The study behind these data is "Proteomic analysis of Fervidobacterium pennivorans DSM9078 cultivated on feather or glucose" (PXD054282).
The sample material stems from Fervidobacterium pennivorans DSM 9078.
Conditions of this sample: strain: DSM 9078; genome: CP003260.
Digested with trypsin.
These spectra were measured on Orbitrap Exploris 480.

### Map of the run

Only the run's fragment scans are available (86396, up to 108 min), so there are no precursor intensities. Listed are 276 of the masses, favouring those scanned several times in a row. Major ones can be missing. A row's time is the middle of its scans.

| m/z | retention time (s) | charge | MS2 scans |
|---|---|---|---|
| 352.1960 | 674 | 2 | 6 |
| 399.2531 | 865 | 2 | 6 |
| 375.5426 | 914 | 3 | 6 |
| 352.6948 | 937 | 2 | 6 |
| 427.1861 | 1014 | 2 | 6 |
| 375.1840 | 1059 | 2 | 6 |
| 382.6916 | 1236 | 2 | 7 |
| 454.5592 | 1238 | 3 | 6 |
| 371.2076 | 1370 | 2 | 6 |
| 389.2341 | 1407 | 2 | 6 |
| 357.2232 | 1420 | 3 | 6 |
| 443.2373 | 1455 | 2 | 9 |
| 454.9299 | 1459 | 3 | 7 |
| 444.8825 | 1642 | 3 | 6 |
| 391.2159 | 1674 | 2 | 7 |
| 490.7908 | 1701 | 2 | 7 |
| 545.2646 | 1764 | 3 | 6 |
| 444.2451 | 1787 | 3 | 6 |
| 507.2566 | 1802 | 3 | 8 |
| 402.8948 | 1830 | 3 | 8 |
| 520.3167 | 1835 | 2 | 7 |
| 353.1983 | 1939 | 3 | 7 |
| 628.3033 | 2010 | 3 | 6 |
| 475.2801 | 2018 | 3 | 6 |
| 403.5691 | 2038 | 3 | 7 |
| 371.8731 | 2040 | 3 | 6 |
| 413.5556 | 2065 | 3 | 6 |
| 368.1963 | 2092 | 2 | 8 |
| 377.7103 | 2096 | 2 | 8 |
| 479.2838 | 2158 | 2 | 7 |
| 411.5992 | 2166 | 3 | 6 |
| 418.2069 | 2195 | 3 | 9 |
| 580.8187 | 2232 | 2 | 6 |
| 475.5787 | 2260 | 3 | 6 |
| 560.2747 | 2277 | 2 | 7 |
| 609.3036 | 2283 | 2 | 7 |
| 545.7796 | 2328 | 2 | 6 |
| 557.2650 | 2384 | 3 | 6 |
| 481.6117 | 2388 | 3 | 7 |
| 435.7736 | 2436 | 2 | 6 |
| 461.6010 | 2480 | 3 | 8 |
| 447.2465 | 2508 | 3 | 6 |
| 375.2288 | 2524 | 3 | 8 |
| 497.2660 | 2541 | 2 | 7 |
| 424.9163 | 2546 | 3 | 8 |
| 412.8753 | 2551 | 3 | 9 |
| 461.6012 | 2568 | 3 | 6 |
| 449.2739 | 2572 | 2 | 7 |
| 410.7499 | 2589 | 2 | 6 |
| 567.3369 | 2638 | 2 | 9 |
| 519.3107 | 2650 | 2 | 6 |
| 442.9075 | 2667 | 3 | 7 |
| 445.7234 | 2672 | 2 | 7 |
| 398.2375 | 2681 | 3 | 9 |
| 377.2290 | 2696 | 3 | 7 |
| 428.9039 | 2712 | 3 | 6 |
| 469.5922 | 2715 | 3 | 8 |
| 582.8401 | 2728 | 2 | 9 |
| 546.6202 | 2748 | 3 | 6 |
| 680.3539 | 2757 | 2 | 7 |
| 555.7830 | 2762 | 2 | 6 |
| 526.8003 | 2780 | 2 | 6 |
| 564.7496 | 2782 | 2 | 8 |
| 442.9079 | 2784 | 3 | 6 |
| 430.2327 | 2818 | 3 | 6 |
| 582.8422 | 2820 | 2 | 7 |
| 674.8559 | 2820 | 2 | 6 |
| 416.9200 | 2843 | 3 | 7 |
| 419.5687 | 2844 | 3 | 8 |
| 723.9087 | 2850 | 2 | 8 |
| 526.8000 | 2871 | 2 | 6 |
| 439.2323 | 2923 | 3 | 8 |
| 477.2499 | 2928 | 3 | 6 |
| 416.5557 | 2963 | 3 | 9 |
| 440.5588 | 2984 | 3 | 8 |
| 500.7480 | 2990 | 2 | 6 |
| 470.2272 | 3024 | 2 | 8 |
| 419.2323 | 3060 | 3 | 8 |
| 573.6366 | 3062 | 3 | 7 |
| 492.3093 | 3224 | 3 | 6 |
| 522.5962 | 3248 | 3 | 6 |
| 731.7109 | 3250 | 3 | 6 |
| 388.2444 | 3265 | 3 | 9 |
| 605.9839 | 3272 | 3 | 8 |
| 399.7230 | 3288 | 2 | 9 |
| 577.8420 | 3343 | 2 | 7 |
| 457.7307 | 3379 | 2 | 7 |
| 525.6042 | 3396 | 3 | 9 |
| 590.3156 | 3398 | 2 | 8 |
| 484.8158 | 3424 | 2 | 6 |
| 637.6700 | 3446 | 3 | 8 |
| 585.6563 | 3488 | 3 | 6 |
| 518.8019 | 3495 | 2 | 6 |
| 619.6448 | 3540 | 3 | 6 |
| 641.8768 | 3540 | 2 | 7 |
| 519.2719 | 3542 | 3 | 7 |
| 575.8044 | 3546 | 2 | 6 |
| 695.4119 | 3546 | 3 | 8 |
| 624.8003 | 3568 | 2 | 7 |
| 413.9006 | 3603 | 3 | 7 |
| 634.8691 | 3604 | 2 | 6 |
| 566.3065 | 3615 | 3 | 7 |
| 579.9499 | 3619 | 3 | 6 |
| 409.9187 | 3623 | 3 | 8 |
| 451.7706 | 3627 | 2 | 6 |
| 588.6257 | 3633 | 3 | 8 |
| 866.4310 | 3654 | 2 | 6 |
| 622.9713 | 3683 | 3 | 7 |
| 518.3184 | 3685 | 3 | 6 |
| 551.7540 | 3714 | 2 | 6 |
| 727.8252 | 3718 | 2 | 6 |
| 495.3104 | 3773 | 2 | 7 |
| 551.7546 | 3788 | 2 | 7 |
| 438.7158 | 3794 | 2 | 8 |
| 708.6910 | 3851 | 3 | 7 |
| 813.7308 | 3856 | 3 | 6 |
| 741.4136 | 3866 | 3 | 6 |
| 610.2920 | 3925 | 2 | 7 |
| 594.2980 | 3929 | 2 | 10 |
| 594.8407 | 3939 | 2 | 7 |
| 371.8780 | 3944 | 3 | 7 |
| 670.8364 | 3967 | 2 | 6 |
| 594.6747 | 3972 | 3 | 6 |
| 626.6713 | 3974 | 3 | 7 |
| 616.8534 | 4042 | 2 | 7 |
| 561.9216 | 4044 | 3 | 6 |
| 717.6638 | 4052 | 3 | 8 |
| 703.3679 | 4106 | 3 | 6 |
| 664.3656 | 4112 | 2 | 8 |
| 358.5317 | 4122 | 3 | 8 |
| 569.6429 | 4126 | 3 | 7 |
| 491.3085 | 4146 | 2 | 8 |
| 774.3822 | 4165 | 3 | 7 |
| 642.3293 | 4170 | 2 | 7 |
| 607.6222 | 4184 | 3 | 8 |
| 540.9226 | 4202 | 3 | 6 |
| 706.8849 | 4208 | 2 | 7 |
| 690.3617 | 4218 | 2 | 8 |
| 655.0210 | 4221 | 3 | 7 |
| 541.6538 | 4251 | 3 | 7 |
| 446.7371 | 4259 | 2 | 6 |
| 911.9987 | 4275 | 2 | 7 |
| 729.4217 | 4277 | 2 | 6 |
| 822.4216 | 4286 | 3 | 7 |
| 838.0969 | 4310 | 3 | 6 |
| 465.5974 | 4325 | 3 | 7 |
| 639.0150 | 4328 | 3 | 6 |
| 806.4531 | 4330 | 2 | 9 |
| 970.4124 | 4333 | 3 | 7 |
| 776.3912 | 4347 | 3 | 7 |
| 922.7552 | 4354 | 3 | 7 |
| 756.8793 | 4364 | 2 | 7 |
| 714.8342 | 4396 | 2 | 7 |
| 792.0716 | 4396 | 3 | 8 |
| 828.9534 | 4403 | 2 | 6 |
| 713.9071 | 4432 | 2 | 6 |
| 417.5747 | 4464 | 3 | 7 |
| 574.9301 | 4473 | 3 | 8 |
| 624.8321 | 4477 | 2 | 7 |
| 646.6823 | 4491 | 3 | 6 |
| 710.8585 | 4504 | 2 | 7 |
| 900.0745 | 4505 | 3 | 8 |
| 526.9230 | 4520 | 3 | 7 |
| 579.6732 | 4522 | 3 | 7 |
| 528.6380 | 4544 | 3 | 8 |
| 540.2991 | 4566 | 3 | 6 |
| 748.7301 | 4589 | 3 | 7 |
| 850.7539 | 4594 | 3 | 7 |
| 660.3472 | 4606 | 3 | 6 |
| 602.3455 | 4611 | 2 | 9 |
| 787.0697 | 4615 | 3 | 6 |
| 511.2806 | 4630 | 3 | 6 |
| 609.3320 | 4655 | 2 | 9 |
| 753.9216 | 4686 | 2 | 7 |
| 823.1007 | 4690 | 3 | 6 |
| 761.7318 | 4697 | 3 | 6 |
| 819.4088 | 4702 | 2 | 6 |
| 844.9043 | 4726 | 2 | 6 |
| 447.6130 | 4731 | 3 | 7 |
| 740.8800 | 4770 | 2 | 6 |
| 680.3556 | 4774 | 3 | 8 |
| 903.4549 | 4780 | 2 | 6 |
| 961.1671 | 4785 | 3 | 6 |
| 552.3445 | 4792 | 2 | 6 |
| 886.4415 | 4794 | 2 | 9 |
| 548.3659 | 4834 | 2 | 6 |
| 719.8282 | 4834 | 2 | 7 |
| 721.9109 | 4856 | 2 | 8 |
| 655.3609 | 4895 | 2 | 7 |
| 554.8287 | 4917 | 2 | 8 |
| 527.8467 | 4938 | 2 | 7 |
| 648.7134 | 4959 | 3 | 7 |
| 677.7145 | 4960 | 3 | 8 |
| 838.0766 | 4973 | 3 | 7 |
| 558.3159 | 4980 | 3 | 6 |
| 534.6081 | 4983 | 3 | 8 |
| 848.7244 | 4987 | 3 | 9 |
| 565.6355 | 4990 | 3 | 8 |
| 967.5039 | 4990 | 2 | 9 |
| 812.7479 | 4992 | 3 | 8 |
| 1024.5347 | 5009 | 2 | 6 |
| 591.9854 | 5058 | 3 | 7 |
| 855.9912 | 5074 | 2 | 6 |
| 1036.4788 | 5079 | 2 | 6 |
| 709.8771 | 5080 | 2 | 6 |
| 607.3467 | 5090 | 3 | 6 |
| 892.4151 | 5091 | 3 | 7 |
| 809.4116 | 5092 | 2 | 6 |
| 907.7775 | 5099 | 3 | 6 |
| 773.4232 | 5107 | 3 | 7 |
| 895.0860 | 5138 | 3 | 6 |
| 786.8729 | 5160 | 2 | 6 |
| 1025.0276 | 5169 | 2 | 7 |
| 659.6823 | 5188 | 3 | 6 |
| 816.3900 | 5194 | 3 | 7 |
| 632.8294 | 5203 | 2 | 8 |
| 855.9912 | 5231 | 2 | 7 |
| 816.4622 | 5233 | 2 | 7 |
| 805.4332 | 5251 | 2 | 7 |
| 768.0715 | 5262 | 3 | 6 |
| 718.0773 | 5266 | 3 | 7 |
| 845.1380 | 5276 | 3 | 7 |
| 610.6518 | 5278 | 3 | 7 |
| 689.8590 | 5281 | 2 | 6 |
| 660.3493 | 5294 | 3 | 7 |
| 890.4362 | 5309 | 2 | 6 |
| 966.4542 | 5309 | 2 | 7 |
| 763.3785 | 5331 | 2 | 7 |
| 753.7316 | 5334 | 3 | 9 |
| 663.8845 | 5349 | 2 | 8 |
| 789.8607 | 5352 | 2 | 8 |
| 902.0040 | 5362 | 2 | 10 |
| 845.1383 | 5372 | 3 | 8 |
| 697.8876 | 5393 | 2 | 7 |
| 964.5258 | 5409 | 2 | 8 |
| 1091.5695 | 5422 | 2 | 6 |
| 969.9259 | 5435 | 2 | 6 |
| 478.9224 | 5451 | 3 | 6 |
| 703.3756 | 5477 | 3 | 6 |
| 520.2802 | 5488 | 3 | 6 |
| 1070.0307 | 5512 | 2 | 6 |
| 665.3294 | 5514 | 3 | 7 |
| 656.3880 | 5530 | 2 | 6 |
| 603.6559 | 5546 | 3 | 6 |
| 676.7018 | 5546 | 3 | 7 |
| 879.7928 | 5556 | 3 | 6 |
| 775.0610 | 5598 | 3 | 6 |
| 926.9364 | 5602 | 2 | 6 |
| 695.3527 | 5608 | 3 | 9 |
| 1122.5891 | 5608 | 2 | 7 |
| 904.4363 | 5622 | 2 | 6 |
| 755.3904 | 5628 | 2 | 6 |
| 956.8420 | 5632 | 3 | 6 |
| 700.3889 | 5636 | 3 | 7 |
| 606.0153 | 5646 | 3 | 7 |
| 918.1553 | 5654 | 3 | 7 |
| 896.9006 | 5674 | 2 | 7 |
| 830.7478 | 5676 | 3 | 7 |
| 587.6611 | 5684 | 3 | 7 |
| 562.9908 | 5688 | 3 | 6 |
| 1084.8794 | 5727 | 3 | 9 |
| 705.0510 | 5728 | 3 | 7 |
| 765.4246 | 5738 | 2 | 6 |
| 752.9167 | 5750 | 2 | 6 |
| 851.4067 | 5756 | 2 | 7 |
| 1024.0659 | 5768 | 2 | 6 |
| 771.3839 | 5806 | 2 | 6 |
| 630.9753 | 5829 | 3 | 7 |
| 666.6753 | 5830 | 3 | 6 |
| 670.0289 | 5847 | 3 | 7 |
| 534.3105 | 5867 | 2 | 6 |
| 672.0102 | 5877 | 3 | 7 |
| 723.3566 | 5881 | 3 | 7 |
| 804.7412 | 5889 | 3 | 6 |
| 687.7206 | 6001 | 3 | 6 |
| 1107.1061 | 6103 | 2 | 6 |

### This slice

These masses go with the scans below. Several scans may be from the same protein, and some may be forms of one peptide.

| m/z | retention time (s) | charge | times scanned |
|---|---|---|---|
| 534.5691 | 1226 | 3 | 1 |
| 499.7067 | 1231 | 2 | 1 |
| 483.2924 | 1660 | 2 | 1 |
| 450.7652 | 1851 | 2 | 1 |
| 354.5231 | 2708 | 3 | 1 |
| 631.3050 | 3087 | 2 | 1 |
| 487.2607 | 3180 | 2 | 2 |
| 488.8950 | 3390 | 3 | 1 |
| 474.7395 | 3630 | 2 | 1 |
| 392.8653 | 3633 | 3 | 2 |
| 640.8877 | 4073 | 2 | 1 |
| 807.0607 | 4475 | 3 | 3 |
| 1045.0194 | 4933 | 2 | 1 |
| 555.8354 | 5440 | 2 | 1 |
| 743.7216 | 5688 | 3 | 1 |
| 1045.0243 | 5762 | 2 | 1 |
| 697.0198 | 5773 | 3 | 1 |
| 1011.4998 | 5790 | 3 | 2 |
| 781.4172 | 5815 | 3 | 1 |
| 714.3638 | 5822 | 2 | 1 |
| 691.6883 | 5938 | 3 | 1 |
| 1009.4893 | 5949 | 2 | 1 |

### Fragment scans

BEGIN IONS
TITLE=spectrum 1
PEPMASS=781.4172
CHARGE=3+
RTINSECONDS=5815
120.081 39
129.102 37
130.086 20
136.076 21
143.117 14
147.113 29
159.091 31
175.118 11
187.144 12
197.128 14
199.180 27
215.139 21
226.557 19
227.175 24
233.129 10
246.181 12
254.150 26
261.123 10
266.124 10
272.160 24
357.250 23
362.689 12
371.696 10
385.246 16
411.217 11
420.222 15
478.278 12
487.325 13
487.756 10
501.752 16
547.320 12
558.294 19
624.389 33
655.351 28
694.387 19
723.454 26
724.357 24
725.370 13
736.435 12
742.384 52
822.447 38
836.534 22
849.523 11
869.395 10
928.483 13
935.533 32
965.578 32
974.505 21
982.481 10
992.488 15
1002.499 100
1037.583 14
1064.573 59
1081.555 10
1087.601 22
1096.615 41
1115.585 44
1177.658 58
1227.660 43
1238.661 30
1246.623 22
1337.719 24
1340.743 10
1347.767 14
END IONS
Possible peptides:
  LRGVNDSPYIMMELVHQLVK: firm
Labelled peaks:
129.102,y1-H2O
130.086,y1-NH3
136.076,imm. Y
147.113,y1
233.129,internal PY-CO
246.181,y2
261.123,internal PY
266.124,internal HQ
362.689,b7-H2O^2
371.696,b7^2
411.217,b8-H2O^2
420.222,b8^2
478.278,internal LVHQ
487.325,y4
501.752,b9^2
558.294,b10^2
655.351,b6
723.454,y6
742.384,b7
836.534,y7
965.578,y8
974.505,a9
992.488,b17^2
1002.499,b9
1096.615,y9
1115.585,b10
1227.660,y10
1246.623,b11
1340.743,y11

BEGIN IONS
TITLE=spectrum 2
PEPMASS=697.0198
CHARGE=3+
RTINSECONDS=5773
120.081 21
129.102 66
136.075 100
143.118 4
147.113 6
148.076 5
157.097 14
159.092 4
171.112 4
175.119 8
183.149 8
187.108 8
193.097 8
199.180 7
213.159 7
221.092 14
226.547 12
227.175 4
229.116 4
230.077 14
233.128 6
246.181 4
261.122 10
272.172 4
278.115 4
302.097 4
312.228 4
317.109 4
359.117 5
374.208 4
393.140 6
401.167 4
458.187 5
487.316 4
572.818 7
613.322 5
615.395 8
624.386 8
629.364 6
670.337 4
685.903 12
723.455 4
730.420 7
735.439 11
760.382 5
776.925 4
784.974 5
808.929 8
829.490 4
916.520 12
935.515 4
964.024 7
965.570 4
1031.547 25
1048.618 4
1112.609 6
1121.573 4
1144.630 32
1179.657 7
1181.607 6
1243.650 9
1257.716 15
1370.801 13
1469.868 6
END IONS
Against scan 1, this peptide measures about 253.19 Da lighter. The peaks in common include that scan's y1, y2, y4, y6 and y8.
Possible peptides:
  GVNDSPYIMM[Oxidation]ELVHQLVK: good
Labelled peaks:
129.102,a2
136.075,imm. Y
147.113,y1
157.097,b2
246.181,y2
317.109,internal NDS
374.208,internal PYI
487.316,y4
613.322,y10-H2O^2
624.386,y5
723.455,y6
776.925,y13-CH4SO^2
808.929,y13^2
965.570,y8
1048.618,y9-CH4SO
1112.609,y9
1179.657,y10-CH4SO
1243.650,y10
Another precursor seems to contribute: YGGDEVVLIIDSVDKNVVR, charge 3, m/z 697.38; its peaks: y1 175.119, b2 221.092, b3 278.115, b4 393.140, y5 615.395, y6 730.420, y7 829.490, y8 916.520, y9 1031.547, y10 1144.630, y11 1257.716, y12 1370.801, y13 1469.868

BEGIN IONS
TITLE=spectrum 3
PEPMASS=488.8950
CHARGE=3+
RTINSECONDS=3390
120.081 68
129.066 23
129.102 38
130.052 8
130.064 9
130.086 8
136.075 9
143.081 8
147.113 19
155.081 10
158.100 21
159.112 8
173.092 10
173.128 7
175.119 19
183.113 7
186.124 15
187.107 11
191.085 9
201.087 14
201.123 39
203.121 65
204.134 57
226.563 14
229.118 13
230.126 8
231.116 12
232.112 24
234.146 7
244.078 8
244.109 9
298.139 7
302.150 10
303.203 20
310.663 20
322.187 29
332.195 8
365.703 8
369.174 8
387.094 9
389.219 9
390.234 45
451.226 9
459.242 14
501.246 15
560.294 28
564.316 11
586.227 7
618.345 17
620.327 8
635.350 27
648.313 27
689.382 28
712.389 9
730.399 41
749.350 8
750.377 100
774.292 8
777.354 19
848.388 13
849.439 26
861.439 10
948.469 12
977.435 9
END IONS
Possible peptides:
  QC[Carbamidomethyl]DLSMGLTHFR: firm
Labelled peaks:
120.081,imm. F
175.119,y1
230.126,y3^2
322.187,y2
365.703,y6^2
387.094,b3-NH3
459.242,y3
560.294,y4
586.227,b5-H2O
712.389,y6-H2O
730.399,y6
774.292,b7-H2O
861.439,y7
948.469,y8

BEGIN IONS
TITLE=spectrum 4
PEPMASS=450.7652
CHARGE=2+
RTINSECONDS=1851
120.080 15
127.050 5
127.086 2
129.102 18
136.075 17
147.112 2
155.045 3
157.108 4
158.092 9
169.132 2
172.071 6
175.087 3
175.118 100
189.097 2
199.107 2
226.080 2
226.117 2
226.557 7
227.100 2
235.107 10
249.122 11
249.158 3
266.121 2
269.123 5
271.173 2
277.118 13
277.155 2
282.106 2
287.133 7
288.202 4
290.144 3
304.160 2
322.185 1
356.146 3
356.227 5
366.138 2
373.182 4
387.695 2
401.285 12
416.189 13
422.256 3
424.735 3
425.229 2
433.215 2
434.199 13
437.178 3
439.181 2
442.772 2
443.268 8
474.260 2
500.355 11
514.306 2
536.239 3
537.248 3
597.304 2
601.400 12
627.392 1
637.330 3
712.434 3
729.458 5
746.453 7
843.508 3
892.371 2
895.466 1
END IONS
Possible peptides:
  GNQTVLLR: firm
Labelled peaks:
155.045,b2-NH3
157.108,y1-H2O
158.092,y1-NH3
172.071,b2
175.118,y1
271.173,y2-NH3
288.202,y2
356.227,y6-H2O^2
401.285,y3
422.256,y7^2
500.355,y4
601.400,y5
712.434,y6-NH3
729.458,y6
843.508,y7

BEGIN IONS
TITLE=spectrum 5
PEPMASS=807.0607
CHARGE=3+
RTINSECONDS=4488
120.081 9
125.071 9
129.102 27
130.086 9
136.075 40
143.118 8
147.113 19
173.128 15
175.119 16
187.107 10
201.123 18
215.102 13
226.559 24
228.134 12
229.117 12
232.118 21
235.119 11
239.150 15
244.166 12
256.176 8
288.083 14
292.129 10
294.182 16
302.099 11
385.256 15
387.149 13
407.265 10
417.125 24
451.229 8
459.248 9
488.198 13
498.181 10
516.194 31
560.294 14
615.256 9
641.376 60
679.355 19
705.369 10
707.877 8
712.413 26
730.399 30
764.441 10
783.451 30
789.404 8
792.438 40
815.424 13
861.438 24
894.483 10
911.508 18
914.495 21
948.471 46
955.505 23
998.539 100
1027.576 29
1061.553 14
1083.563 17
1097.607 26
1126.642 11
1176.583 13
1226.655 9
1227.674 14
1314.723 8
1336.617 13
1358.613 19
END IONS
Compared with scan 3, this peptide measures about 954.50 Da heavier. The peaks in common include that scan's y1, y3, y4, y6, y7 and y8.
Possible peptides:
  VRPYYIYQC[Carbamidomethyl]DLSMGLTHFR: firm
Labelled peaks:
120.081,b2-NH3^2
136.075,imm. Y
175.119,y1
239.150,b2-NH3
256.176,b2
459.248,y3
560.294,y4
679.355,b5
730.399,y6
764.441,a6
792.438,b6
861.438,y7
948.471,y8
955.505,b7
1061.553,y9
1083.563,b8
1176.583,y10
1336.617,y11
1358.613,b10
Another precursor seems to contribute: VAGASTVIVSEVDPLR, charge 2, m/z 806.95; its peaks: b3 228.134, y3 385.256, y7 815.424, y8 914.495, y9 1027.576, y10 1126.642, y12 1314.723

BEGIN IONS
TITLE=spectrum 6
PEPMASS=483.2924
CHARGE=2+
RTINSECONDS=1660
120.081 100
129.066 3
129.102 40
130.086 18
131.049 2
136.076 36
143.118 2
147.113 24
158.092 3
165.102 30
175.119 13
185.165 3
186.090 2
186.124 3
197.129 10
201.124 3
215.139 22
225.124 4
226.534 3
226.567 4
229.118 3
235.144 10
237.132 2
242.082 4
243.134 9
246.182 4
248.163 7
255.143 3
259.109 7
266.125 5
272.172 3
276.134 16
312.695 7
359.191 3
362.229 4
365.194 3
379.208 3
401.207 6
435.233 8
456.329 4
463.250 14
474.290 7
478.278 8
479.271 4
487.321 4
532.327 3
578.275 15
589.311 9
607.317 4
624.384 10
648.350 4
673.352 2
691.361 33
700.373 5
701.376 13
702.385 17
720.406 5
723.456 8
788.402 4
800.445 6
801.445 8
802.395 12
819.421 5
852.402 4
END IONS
Against scan 1, this peptide measures about 1376.66 Da lighter. The peaks in common include that scan's y1, y2, y4 and y6.
Possible peptides:
  ELVHQLVK: firm
Labelled peaks:
129.102,y1-H2O
130.086,y1-NH3
147.113,y1
215.139,a2
225.124,b2-H2O
243.134,b2
246.182,y2
312.695,y5^2
362.229,y6^2
365.194,internal VHQ
379.208,internal HQL
474.290,precursor-H2O^2
478.278,internal LVHQ
487.321,y4
589.311,b5-H2O
607.317,b5
624.384,y5
720.406,b6
723.456,y6

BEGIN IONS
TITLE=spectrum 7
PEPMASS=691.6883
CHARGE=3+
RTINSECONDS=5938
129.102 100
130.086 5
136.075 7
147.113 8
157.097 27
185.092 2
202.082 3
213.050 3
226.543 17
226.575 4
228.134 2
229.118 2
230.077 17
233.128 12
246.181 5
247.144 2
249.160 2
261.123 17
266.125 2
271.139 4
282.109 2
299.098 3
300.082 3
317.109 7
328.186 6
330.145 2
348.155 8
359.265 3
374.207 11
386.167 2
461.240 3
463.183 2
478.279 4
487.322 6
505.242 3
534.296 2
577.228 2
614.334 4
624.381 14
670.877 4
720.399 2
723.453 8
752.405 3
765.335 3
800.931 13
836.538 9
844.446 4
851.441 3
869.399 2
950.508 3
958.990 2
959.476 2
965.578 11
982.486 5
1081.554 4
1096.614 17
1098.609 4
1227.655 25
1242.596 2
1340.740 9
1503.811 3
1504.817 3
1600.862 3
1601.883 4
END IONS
Against scan 2, the neutral mass is about 15.99 Da lighter. The peaks in common include that scan's b2, y1, y2, y4, y5, y6 and y8. Shifted by that mass, divided by the ion's charge: scan 2's y9 to 1096.614, y10 to 1227.655, y13^2 to 800.931.
Possible peptides:
  GVNDSPYIMMELVHQLVK: firm
Labelled peaks:
129.102,a2
130.086,y1-NH3
136.075,imm. Y
147.113,y1
157.097,b2
185.092,internal SP
202.082,internal ND-CO
230.077,internal ND
233.128,internal PY-CO
246.181,y2
261.123,internal PY
266.125,internal HQ
271.139,b3
299.098,internal NDS-H2O
317.109,internal NDS
330.145,internal SPY-H2O
348.155,internal SPY
359.265,y3
374.207,internal PYI
386.167,b4
461.240,internal SPYI
463.183,internal DSPY
478.279,internal LVHQ
487.322,y4
614.334,y10^2
624.381,y5
670.877,y11^2
723.453,y6
752.405,y12^2
765.335,internal PYIMME
800.931,y13^2
836.538,y7
844.446,y14^2
958.990,y16^2
965.578,y8
1096.614,y9
1227.655,y10
1340.740,y11
1503.811,y12
1504.817,y12 13C
1600.862,y13

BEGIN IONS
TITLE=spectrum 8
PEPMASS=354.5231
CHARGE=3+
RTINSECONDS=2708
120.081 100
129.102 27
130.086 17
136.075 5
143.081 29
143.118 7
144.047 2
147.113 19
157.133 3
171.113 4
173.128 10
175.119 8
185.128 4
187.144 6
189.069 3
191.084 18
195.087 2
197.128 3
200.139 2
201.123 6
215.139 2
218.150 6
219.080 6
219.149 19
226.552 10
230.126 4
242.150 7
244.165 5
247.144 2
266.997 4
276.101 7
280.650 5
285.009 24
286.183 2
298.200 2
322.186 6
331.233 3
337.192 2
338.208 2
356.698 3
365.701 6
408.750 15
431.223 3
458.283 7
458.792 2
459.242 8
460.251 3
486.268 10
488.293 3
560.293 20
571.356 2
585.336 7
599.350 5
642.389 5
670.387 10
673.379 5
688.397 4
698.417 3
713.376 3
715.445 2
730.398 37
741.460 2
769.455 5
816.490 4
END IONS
Against scan 3, this peptide measures about 403.12 Da lighter. The peaks in common include scan 3's y1, y2, y3, y3^2, y4, y6 and y6^2.
Possible peptides:
  LSMGLTHFR: firm
Labelled peaks:
120.081,imm. F
173.128,a2
175.119,y1
201.123,b2
230.126,y3^2
276.101,internal SMG
280.650,y4^2
322.186,y2
337.192,y5^2
356.698,y6-H2O^2
365.701,y6^2
431.223,y7^2
459.242,y3
560.293,y4
673.379,y5
713.376,y6-NH3
730.398,y6

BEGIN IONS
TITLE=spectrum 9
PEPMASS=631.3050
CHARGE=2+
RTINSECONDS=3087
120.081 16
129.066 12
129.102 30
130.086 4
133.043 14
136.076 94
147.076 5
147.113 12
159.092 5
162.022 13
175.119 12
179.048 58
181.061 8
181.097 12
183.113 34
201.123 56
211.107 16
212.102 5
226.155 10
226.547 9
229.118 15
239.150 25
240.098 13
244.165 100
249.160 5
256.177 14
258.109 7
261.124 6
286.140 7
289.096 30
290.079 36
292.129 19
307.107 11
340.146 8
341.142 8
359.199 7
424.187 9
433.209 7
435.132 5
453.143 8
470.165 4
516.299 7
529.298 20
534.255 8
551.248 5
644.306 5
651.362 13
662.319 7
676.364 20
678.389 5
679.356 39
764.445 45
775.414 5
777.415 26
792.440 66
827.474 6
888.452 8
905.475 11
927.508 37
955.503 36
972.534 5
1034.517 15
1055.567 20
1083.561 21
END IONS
Relative to scan 5, this peptide measures about 1157.56 Da lighter. Recurring here: scan 5's b2, b5, b6, b7 and b8. Moved by the same mass: that scan's y11 to 179.048 (y1 here).
Possible peptides:
  VRPYYIYQC[Carbamidomethyl]: firm
Labelled peaks:
133.043,imm. C(cam)
136.076,imm. Y
179.048,y1
239.150,b2-NH3
256.177,b2
289.096,y2-H2O
290.079,y2-NH3
307.107,y2
424.187,internal PYY
453.143,y3-NH3
470.165,y3
651.362,a5
679.356,b5
764.445,a6
775.414,b6-NH3
792.440,b6
927.508,a7
955.503,b7
1055.567,a8
1083.561,b8

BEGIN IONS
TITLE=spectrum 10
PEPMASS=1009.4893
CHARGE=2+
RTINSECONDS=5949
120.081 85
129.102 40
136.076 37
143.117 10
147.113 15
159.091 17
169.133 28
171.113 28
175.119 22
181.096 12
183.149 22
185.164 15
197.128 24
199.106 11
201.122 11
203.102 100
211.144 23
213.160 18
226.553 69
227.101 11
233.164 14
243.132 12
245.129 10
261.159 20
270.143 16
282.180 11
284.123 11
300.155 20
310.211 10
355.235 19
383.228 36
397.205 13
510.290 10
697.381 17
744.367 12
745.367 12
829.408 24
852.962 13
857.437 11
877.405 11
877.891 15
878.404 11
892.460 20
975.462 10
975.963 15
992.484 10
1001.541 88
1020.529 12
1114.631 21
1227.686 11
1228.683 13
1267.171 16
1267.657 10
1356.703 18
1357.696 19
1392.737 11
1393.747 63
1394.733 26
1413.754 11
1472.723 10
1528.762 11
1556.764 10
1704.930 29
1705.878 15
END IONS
Possible peptides:
  GLEIMEALIGHTSGFC[Carbamidomethyl]VPS: speculative
Labelled peaks:
120.081,imm. F
143.117,a2
171.113,b2
203.102,y2
300.155,b3
355.235,internal ALIG
744.367,b7
857.437,b8
1556.764,b15

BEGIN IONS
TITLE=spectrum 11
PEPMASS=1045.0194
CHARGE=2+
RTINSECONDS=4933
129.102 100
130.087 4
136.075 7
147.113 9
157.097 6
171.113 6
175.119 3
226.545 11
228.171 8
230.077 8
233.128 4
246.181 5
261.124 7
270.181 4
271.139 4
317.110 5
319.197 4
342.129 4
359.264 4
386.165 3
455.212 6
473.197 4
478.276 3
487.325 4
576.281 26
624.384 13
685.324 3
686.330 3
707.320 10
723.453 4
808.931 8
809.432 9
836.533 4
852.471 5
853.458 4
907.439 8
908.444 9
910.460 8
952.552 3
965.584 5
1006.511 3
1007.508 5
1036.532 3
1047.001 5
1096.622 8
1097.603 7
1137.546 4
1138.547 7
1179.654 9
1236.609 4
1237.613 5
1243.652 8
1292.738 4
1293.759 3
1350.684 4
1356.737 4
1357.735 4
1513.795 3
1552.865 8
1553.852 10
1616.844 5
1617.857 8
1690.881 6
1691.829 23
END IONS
Same neutral mass as scan 2, at another charge, but 14 min earlier. A modification may sit on another residue here, which would move the fragments between the two sites. The peaks in common include that scan's y1, y2, y4, y5, y6, y8, y10 and y13^2.
Possible peptides:
  GVNDSPYIM[Oxidation]MELVHQLVK: good
Labelled peaks:
129.102,a2
130.087,y1-NH3
136.075,imm. Y
147.113,y1
157.097,b2
228.171,y2-H2O
230.077,internal ND
233.128,internal PY-CO
246.181,y2
261.124,internal PY
271.139,b3
317.110,internal NDS
359.264,y3
386.165,b4
473.197,b5
478.276,internal LVHQ
487.325,y4
624.384,y5
723.453,y6
808.931,y13^2
809.432,y13^2 13C
836.533,y7
965.584,y8
1007.508,y17-H2O^2
1096.622,y9
1179.654,y10-CH4SO
1243.652,y10
1292.738,y11-CH4SO
1356.737,y11
1357.735,y11 13C
1616.844,y13
1617.857,y13 13C

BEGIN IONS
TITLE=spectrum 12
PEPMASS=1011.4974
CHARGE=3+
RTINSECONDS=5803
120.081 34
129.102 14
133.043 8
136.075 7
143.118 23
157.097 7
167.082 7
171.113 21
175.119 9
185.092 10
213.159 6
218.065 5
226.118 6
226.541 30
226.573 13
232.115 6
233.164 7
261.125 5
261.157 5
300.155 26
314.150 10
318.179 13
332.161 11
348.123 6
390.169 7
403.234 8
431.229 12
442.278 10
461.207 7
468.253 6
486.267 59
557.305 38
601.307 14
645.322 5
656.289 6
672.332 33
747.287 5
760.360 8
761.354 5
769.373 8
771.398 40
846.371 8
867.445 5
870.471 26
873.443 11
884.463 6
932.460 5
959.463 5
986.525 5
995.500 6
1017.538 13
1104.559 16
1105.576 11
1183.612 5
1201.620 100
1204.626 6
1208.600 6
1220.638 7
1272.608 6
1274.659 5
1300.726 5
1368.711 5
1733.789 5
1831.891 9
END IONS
Possible peptides:
  GLEIM[Oxidation]EALIGHTSGFC[Carbamidomethyl]VPSFVVDAPAGGGK: firm
Labelled peaks:
120.081,imm. F
129.102,y1-H2O
133.043,imm. C(cam)
143.118,a2
157.097,internal PS-CO
167.082,internal PS-H2O
171.113,b2
185.092,internal PS
226.118,internal PAG
261.125,internal IM[Oxidation]
261.157,y3
300.155,b3
314.150,internal PSF-H2O
318.179,y4
332.161,internal PSF
348.123,internal M[Oxidation]EA
390.169,internal EIM[Oxidation]
431.229,internal VPSF
461.207,internal IM[Oxidation]EA
486.267,y6
557.305,y7
601.307,y13^2
645.322,internal PSFVVD
672.332,y8
760.360,b7
771.398,y9
870.471,y10
873.443,b8
986.525,b9
1017.538,y11
1104.559,y12
1183.612,y13-H2O
1201.620,y13
1831.891,b17

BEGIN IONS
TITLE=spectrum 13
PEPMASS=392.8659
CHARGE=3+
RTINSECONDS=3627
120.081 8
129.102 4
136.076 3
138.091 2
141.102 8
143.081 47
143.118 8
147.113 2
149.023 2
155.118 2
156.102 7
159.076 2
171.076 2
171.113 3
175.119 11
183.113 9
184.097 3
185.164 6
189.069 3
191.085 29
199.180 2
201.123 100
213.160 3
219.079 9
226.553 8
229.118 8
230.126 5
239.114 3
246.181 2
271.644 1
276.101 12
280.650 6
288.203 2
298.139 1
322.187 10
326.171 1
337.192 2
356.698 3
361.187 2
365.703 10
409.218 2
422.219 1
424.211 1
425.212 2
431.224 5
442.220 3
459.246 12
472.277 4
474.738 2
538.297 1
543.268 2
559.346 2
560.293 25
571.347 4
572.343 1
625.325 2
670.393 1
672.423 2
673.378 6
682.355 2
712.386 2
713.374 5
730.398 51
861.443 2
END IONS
Against scan 8, this peptide measures about 115.03 Da heavier. The peaks in common include that scan's y3^2, y4, y4^2, y5, y5^2, y6, y6^2 and y7^2.
Possible peptides:
  DLSMGLTHFR: firm
Labelled peaks:
120.081,imm. F
143.118,internal GL-CO
171.113,internal GL
175.119,y1
189.069,internal MG
191.085,internal SM-CO
201.123,a2
219.079,internal SM
229.118,b2
230.126,y3^2
239.114,internal TH
271.644,y4-H2O^2
276.101,internal SMG
280.650,y4^2
298.139,b3-H2O
322.187,y2
337.192,y5^2
356.698,y6-H2O^2
365.703,y6^2
409.218,internal GLTH
422.219,y7-H2O^2
431.224,y7^2
442.220,y3-NH3
459.246,y3
474.738,y8^2
543.268,y4-NH3
560.293,y4
673.378,y5
712.386,y6-H2O
713.374,y6-NH3
730.398,y6
861.443,y7

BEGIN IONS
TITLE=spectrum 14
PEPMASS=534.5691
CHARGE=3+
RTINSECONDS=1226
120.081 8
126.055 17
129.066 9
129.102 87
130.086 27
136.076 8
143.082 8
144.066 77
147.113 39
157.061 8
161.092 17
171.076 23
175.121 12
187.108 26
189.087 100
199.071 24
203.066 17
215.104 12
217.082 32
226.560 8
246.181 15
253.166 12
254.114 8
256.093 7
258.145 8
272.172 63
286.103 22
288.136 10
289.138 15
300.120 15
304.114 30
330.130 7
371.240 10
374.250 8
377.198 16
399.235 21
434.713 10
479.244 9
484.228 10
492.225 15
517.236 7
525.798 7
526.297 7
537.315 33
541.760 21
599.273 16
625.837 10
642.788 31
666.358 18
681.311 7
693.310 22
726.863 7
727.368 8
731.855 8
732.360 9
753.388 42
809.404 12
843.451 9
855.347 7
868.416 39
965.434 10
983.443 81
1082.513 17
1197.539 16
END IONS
Possible peptides:
  DTTSDVDDSEYRAK: firm
Labelled peaks:
129.102,y1-H2O
130.086,y1-NH3
136.076,imm. Y
147.113,y1
187.108,internal DV-CO
189.087,a2
199.071,b2-H2O
203.066,internal SD
215.104,internal DV
217.082,b2
286.103,internal TSD-H2O
300.120,b3-H2O
304.114,internal TSD
330.130,internal DVD
374.250,y3
377.198,y6^2
434.713,y7^2
492.225,y8^2
537.315,y4
541.760,y9^2
599.273,y10^2
642.788,y11^2
666.358,y5
693.310,y12^2
753.388,y6
868.416,y7
965.434,y8-H2O
983.443,y8
1082.513,y9
1197.539,y10

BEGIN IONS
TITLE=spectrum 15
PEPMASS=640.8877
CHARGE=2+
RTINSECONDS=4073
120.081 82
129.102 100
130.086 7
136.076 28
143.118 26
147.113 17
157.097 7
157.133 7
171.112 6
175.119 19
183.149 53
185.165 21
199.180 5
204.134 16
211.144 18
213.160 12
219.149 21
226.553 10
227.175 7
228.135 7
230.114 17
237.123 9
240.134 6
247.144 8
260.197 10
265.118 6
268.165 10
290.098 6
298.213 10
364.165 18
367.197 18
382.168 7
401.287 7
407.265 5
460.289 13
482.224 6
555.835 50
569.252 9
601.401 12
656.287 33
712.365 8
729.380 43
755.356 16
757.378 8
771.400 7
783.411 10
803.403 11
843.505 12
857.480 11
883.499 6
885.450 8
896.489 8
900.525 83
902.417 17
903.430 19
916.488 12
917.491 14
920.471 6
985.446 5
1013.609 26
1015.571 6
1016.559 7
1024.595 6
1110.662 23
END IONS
Relative to scan 4, this peptide measures about 380.25 Da heavier. The peaks in common include scan 4's y1, y3, y5 and y7.
Possible peptides:
  GIPLGNQTVLLR: firm
Labelled peaks:
143.118,a2
171.112,b2
175.119,y1
268.165,b3
401.287,y3
555.835,y10^2
601.401,y5
843.505,y7
883.499,y8-NH3
900.525,y8
1013.609,y9
1110.662,y10

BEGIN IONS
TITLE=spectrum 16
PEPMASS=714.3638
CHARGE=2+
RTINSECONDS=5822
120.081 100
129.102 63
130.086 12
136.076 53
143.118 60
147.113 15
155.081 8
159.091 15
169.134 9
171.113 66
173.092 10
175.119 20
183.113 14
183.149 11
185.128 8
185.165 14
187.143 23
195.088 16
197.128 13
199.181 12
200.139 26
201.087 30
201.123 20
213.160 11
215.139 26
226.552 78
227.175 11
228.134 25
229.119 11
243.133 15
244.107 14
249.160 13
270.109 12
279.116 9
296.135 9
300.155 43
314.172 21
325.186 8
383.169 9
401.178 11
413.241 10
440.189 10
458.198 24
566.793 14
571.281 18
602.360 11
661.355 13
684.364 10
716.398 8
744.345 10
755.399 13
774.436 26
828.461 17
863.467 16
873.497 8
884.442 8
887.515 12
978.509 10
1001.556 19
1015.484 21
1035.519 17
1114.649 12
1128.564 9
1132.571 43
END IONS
Possible peptides:
  GLEIMEALIGHTSG: firm
Labelled peaks:
143.118,a2
171.113,b2
296.135,internal GHT
300.155,b3
314.172,internal EAL
383.169,y4-H2O
401.178,y4
413.241,b4
440.189,y5-H2O
458.198,y5
571.281,y6
684.364,y7
744.345,b7
755.399,y8
884.442,y9
1015.484,y10
1128.564,y11

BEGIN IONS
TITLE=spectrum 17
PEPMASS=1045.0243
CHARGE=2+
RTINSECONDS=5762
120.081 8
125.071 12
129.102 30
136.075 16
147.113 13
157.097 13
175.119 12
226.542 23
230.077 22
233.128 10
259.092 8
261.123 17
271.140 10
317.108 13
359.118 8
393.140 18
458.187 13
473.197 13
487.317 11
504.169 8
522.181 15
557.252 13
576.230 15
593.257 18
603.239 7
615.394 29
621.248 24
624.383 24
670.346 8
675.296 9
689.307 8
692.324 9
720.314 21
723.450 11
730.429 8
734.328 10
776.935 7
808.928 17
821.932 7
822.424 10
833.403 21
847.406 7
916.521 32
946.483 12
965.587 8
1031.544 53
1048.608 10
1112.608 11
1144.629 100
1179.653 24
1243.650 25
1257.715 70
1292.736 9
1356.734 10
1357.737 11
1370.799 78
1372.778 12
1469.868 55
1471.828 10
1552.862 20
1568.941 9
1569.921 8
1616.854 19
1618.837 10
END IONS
The same neutral mass as scan 2, in a different charge state and at about the same time. The peaks in common include that scan's y1, y4, y5, y6, y8, y9, y10 and y13^2.
Possible peptides:
  GVNDSPYIMM[Oxidation]ELVHQLVK: good
Labelled peaks:
129.102,a2
136.075,imm. Y
147.113,y1
157.097,b2
271.140,b3
317.108,internal NDS
473.197,b5
487.317,y4
624.383,y5
723.450,y6
776.935,y13-CH4SO^2
808.928,y13^2
965.587,y8
1048.608,y9-CH4SO
1112.608,y9
1179.653,y10-CH4SO
1243.650,y10
1292.736,y11-CH4SO
1356.734,y11
1357.737,y11 13C
1552.862,y13-CH4SO
1616.854,y13

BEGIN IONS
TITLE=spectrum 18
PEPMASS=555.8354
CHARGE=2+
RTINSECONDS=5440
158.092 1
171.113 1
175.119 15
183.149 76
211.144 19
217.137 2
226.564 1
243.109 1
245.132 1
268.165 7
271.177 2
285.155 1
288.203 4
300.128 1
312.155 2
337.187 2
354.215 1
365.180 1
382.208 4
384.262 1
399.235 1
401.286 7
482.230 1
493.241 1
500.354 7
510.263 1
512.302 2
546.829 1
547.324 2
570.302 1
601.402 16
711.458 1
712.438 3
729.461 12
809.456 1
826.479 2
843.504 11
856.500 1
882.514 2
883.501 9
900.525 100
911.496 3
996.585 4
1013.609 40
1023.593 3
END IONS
Relative to scan 15, the neutral mass is about 170.10 Da lighter. The peaks in common include that scan's y1, y3, y5, y7, y8 and y9.
Possible peptides:
  PLGNQTVLLR: firm
Labelled peaks:
158.092,y1-NH3
171.113,internal LG
175.119,y1
183.149,a2
211.144,b2
243.109,internal NQ
268.165,b3
271.177,y2-NH3
285.155,internal LGN
288.203,y2
300.128,internal GNQ
354.215,a4
365.180,b4-NH3
382.208,b4
384.262,y3-NH3
401.286,y3
493.241,b5-NH3
500.354,y4
510.263,b5
546.829,precursor-H2O^2
547.324,precursor-NH3^2
601.402,y5
712.438,y6-NH3
729.461,y6
826.479,y7-NH3
843.504,y7
882.514,y8-H2O
883.501,y8-NH3
900.525,y8
996.585,y9-NH3
1013.609,y9

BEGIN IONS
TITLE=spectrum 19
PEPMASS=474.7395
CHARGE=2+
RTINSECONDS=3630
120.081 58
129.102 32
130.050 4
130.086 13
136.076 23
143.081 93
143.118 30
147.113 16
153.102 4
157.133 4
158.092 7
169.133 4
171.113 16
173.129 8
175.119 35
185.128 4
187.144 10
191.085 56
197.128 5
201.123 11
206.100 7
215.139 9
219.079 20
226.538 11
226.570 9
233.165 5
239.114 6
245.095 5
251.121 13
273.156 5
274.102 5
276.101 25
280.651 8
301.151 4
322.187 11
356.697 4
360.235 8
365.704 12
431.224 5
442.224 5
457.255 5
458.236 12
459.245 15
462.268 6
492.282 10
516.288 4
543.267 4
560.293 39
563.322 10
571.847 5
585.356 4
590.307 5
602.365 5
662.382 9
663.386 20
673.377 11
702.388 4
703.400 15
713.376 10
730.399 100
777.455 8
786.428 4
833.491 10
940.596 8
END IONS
Against scan 8, the neutral mass is about 113.08 Da lighter. Shared peaks include that scan's y2, y3, y4, y4^2, y5, y6, y6^2 and y7^2.
Possible peptides:
  SMGLTHFR: firm
Labelled peaks:
120.081,imm. F
143.118,internal GL-CO
158.092,y1-NH3
171.113,internal GL
175.119,y1
187.144,internal LT-CO
191.085,a2
197.128,internal LT-H2O
215.139,internal LT
219.079,b2
239.114,internal TH
276.101,b3
280.651,y4^2
322.187,y2
356.697,y6-H2O^2
365.704,y6^2
431.224,y7^2
459.245,y3
543.267,y4-NH3
560.293,y4
673.377,y5
713.376,y6-NH3
730.399,y6

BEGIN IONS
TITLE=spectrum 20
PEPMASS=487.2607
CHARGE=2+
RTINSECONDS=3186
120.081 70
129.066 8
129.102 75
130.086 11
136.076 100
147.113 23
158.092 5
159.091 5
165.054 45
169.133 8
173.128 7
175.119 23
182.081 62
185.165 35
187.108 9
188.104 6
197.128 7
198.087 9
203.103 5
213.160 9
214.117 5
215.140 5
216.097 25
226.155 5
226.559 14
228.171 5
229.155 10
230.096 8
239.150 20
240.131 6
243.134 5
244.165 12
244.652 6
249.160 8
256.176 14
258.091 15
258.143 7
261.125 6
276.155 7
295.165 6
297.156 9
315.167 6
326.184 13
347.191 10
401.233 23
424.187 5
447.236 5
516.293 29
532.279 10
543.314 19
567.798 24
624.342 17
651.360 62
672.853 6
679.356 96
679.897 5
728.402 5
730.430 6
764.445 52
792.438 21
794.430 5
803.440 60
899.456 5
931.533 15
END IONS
Compared with scan 9, this peptide measures about 288.09 Da lighter. The peaks in common include scan 9's b2, b5 and b6. Shifted by that mass: that scan's y3 to 182.081 (y1 here).
Possible peptides:
  VRPYYIY: good
Labelled peaks:
136.076,imm. Y
182.081,y1
239.150,b2-NH3
256.176,b2
295.165,y2
424.187,internal PYY
516.293,b4
651.360,a5
679.356,b5
764.445,a6
792.438,b6

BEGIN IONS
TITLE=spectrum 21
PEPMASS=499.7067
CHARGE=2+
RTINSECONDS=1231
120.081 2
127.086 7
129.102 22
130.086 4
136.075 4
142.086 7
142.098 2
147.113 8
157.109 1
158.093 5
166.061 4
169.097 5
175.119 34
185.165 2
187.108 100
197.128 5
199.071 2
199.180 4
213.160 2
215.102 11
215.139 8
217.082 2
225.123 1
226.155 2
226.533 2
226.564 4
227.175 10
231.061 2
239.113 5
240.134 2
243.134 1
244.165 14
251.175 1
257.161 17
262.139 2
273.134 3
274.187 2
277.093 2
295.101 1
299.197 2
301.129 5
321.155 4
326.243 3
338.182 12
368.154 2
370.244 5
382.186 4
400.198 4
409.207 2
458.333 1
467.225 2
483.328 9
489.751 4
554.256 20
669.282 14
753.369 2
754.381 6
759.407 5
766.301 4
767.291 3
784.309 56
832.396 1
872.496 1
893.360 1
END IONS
Possible peptides:
  DVDDSEYR: firm
Labelled peaks:
136.075,imm. Y
157.109,y1-H2O
158.093,y1-NH3
175.119,y1
187.108,a2
199.071,internal SE-H2O
215.102,b2
217.082,internal SE
231.061,internal DD
321.155,y2-NH3
338.182,y2
467.225,y3
554.256,y4
669.282,y5
766.301,y6-H2O
767.291,y6-NH3
784.309,y6

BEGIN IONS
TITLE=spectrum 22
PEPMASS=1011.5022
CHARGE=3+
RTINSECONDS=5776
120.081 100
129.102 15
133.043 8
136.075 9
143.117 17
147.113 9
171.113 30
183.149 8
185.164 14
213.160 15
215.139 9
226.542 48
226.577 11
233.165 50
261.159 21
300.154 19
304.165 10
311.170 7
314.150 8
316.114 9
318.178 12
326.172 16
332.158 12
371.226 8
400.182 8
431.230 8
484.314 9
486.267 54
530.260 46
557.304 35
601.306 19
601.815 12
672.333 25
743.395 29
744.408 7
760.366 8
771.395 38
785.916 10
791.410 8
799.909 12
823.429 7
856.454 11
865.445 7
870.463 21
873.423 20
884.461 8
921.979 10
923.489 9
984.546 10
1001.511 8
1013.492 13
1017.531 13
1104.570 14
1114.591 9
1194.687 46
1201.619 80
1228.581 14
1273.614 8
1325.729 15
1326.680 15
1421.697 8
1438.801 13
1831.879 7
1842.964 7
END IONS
Same precursor as scan 12 and at about the same time. The peaks in common include scan 12's y7, y8, y9, y10, y11, y12, y13 and y13^2.
Possible peptides:
  GLEIM[Oxidation]EALIGHTSGFC[Carbamidomethyl]VPSFVVDAPAGGGK: firm
Labelled peaks:
120.081,imm. F
129.102,y1-H2O
133.043,imm. C(cam)
143.117,a2
147.113,y1
171.113,b2
261.159,y3
300.154,b3
314.150,internal PSF-H2O
318.178,y4
332.158,internal PSF
431.230,internal VPSF
486.267,y6
557.304,y7
601.306,y13^2
672.333,y8
760.366,b7
771.395,y9
870.463,y10
873.423,b8
1017.531,y11
1104.570,y12
1201.619,y13
1228.581,y25-NH3^2
1831.879,b17

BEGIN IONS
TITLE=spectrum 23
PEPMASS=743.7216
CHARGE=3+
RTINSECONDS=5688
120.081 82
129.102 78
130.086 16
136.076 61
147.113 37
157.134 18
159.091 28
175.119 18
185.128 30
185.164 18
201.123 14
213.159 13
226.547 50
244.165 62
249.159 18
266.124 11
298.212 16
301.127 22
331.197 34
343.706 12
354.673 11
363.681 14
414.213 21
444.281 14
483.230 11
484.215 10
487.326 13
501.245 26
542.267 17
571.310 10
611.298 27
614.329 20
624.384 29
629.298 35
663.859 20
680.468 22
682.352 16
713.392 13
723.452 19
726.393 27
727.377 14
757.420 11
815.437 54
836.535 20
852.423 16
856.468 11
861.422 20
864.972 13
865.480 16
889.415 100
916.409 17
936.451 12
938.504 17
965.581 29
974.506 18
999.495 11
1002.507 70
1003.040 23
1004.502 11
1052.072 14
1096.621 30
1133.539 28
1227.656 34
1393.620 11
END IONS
Relative to scan 1, the neutral mass is about 113.09 Da lighter. The peaks in common include that scan's y1, y4, y6, y7, y8, y9 and y10. Shifted by that mass, divided by the ion's charge: that scan's b6 to 542.267 (b5 here), b7 to 629.298 (b6 here), b8^2 to 363.681 (b7^2 here), b9 to 889.415 (b8 here), b10 to 1002.507 (b9 here).
Possible peptides:
  RGVNDSPYIMMELVHQLVK: firm
Labelled peaks:
129.102,y1-H2O
130.086,y1-NH3
136.076,imm. Y
147.113,y1
185.164,internal LV-CO
213.159,internal LV
244.165,y4^2
266.124,internal HQ
354.673,b7-H2O^2
363.681,b7^2
487.326,y4
542.267,b5
614.329,y10^2
624.384,y5
629.298,b6
723.452,y6
836.535,y7
861.422,a8
889.415,b8
965.581,y8
974.506,a9
1002.507,b9
1096.621,y9
1133.539,b10
1227.656,y10
1393.620,b12

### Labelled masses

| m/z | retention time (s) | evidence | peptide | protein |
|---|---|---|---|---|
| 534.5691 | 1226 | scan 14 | DTTSDVDDSEYRAK | L-lysine 2,3-aminomutase (H9UAY6) |
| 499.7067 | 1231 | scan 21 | DVDDSEYR | L-lysine 2,3-aminomutase (H9UAY6) |
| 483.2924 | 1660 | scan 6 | ELVHQLVK | L-lysine 2,3-aminomutase (H9UAY6) |
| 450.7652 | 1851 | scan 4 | GNQTVLLR | L-lysine 2,3-aminomutase (H9UAY6) |
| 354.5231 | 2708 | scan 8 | LSMGLTHFR | L-lysine 2,3-aminomutase (H9UAY6) |
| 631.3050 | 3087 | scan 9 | VRPYYIYQC[Carbamidomethyl] | L-lysine 2,3-aminomutase (H9UAY6) |
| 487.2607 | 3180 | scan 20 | VRPYYIY | L-lysine 2,3-aminomutase (H9UAY6) |
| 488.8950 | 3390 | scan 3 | QC[Carbamidomethyl]DLSMGLTHFR | L-lysine 2,3-aminomutase (H9UAY6) |
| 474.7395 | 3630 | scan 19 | SMGLTHFR | L-lysine 2,3-aminomutase (H9UAY6) |
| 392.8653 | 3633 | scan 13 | DLSMGLTHFR | L-lysine 2,3-aminomutase (H9UAY6) |
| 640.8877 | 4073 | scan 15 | GIPLGNQTVLLR | L-lysine 2,3-aminomutase (H9UAY6) |
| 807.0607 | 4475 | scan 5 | VRPYYIYQC[Carbamidomethyl]DLSMGLTHFR | L-lysine 2,3-aminomutase (H9UAY6) |
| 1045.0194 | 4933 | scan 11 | GVNDSPYIM[Oxidation]MELVHQLVK | L-lysine 2,3-aminomutase (H9UAY6) |
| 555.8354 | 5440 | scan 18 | PLGNQTVLLR | L-lysine 2,3-aminomutase (H9UAY6) |
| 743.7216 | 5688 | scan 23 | RGVNDSPYIMMELVHQLVK | L-lysine 2,3-aminomutase (H9UAY6) |
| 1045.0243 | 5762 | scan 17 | GVNDSPYIMM[Oxidation]ELVHQLVK | L-lysine 2,3-aminomutase (H9UAY6) |
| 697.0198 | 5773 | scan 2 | GVNDSPYIMM[Oxidation]ELVHQLVK | L-lysine 2,3-aminomutase (H9UAY6) |
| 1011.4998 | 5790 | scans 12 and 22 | GLEIM[Oxidation]EALIGHTSGFC[Carbamidomethyl]VPSFVVDAPAGGGK | L-lysine 2,3-aminomutase (H9UAY6) |
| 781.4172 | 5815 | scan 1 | LRGVNDSPYIMMELVHQLVK | L-lysine 2,3-aminomutase (H9UAY6) |
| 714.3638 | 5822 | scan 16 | GLEIMEALIGHTSG | L-lysine 2,3-aminomutase (H9UAY6) |
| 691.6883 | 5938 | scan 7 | GVNDSPYIMMELVHQLVK | L-lysine 2,3-aminomutase (H9UAY6) |
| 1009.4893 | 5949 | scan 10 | GLEIMEALIGHTSGFC[Carbamidomethyl]VPS (only a guess) | L-lysine 2,3-aminomutase (H9UAY6), if the peptide is right |

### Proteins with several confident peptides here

- Scans 1, 2, 3, 4, 5, 6, 7, 8, 9, 11, 12, 13, 14, 15, 16, 17, 18, 19, 20, 21, 22 and 23: 18 peptides of L-lysine 2,3-aminomutase (Ferpe_0541, H9UAY6). These scans cover residues 254-283, 286-304, 310-339 and 372-385 of its 427 residues. Scan 10 may belong here too.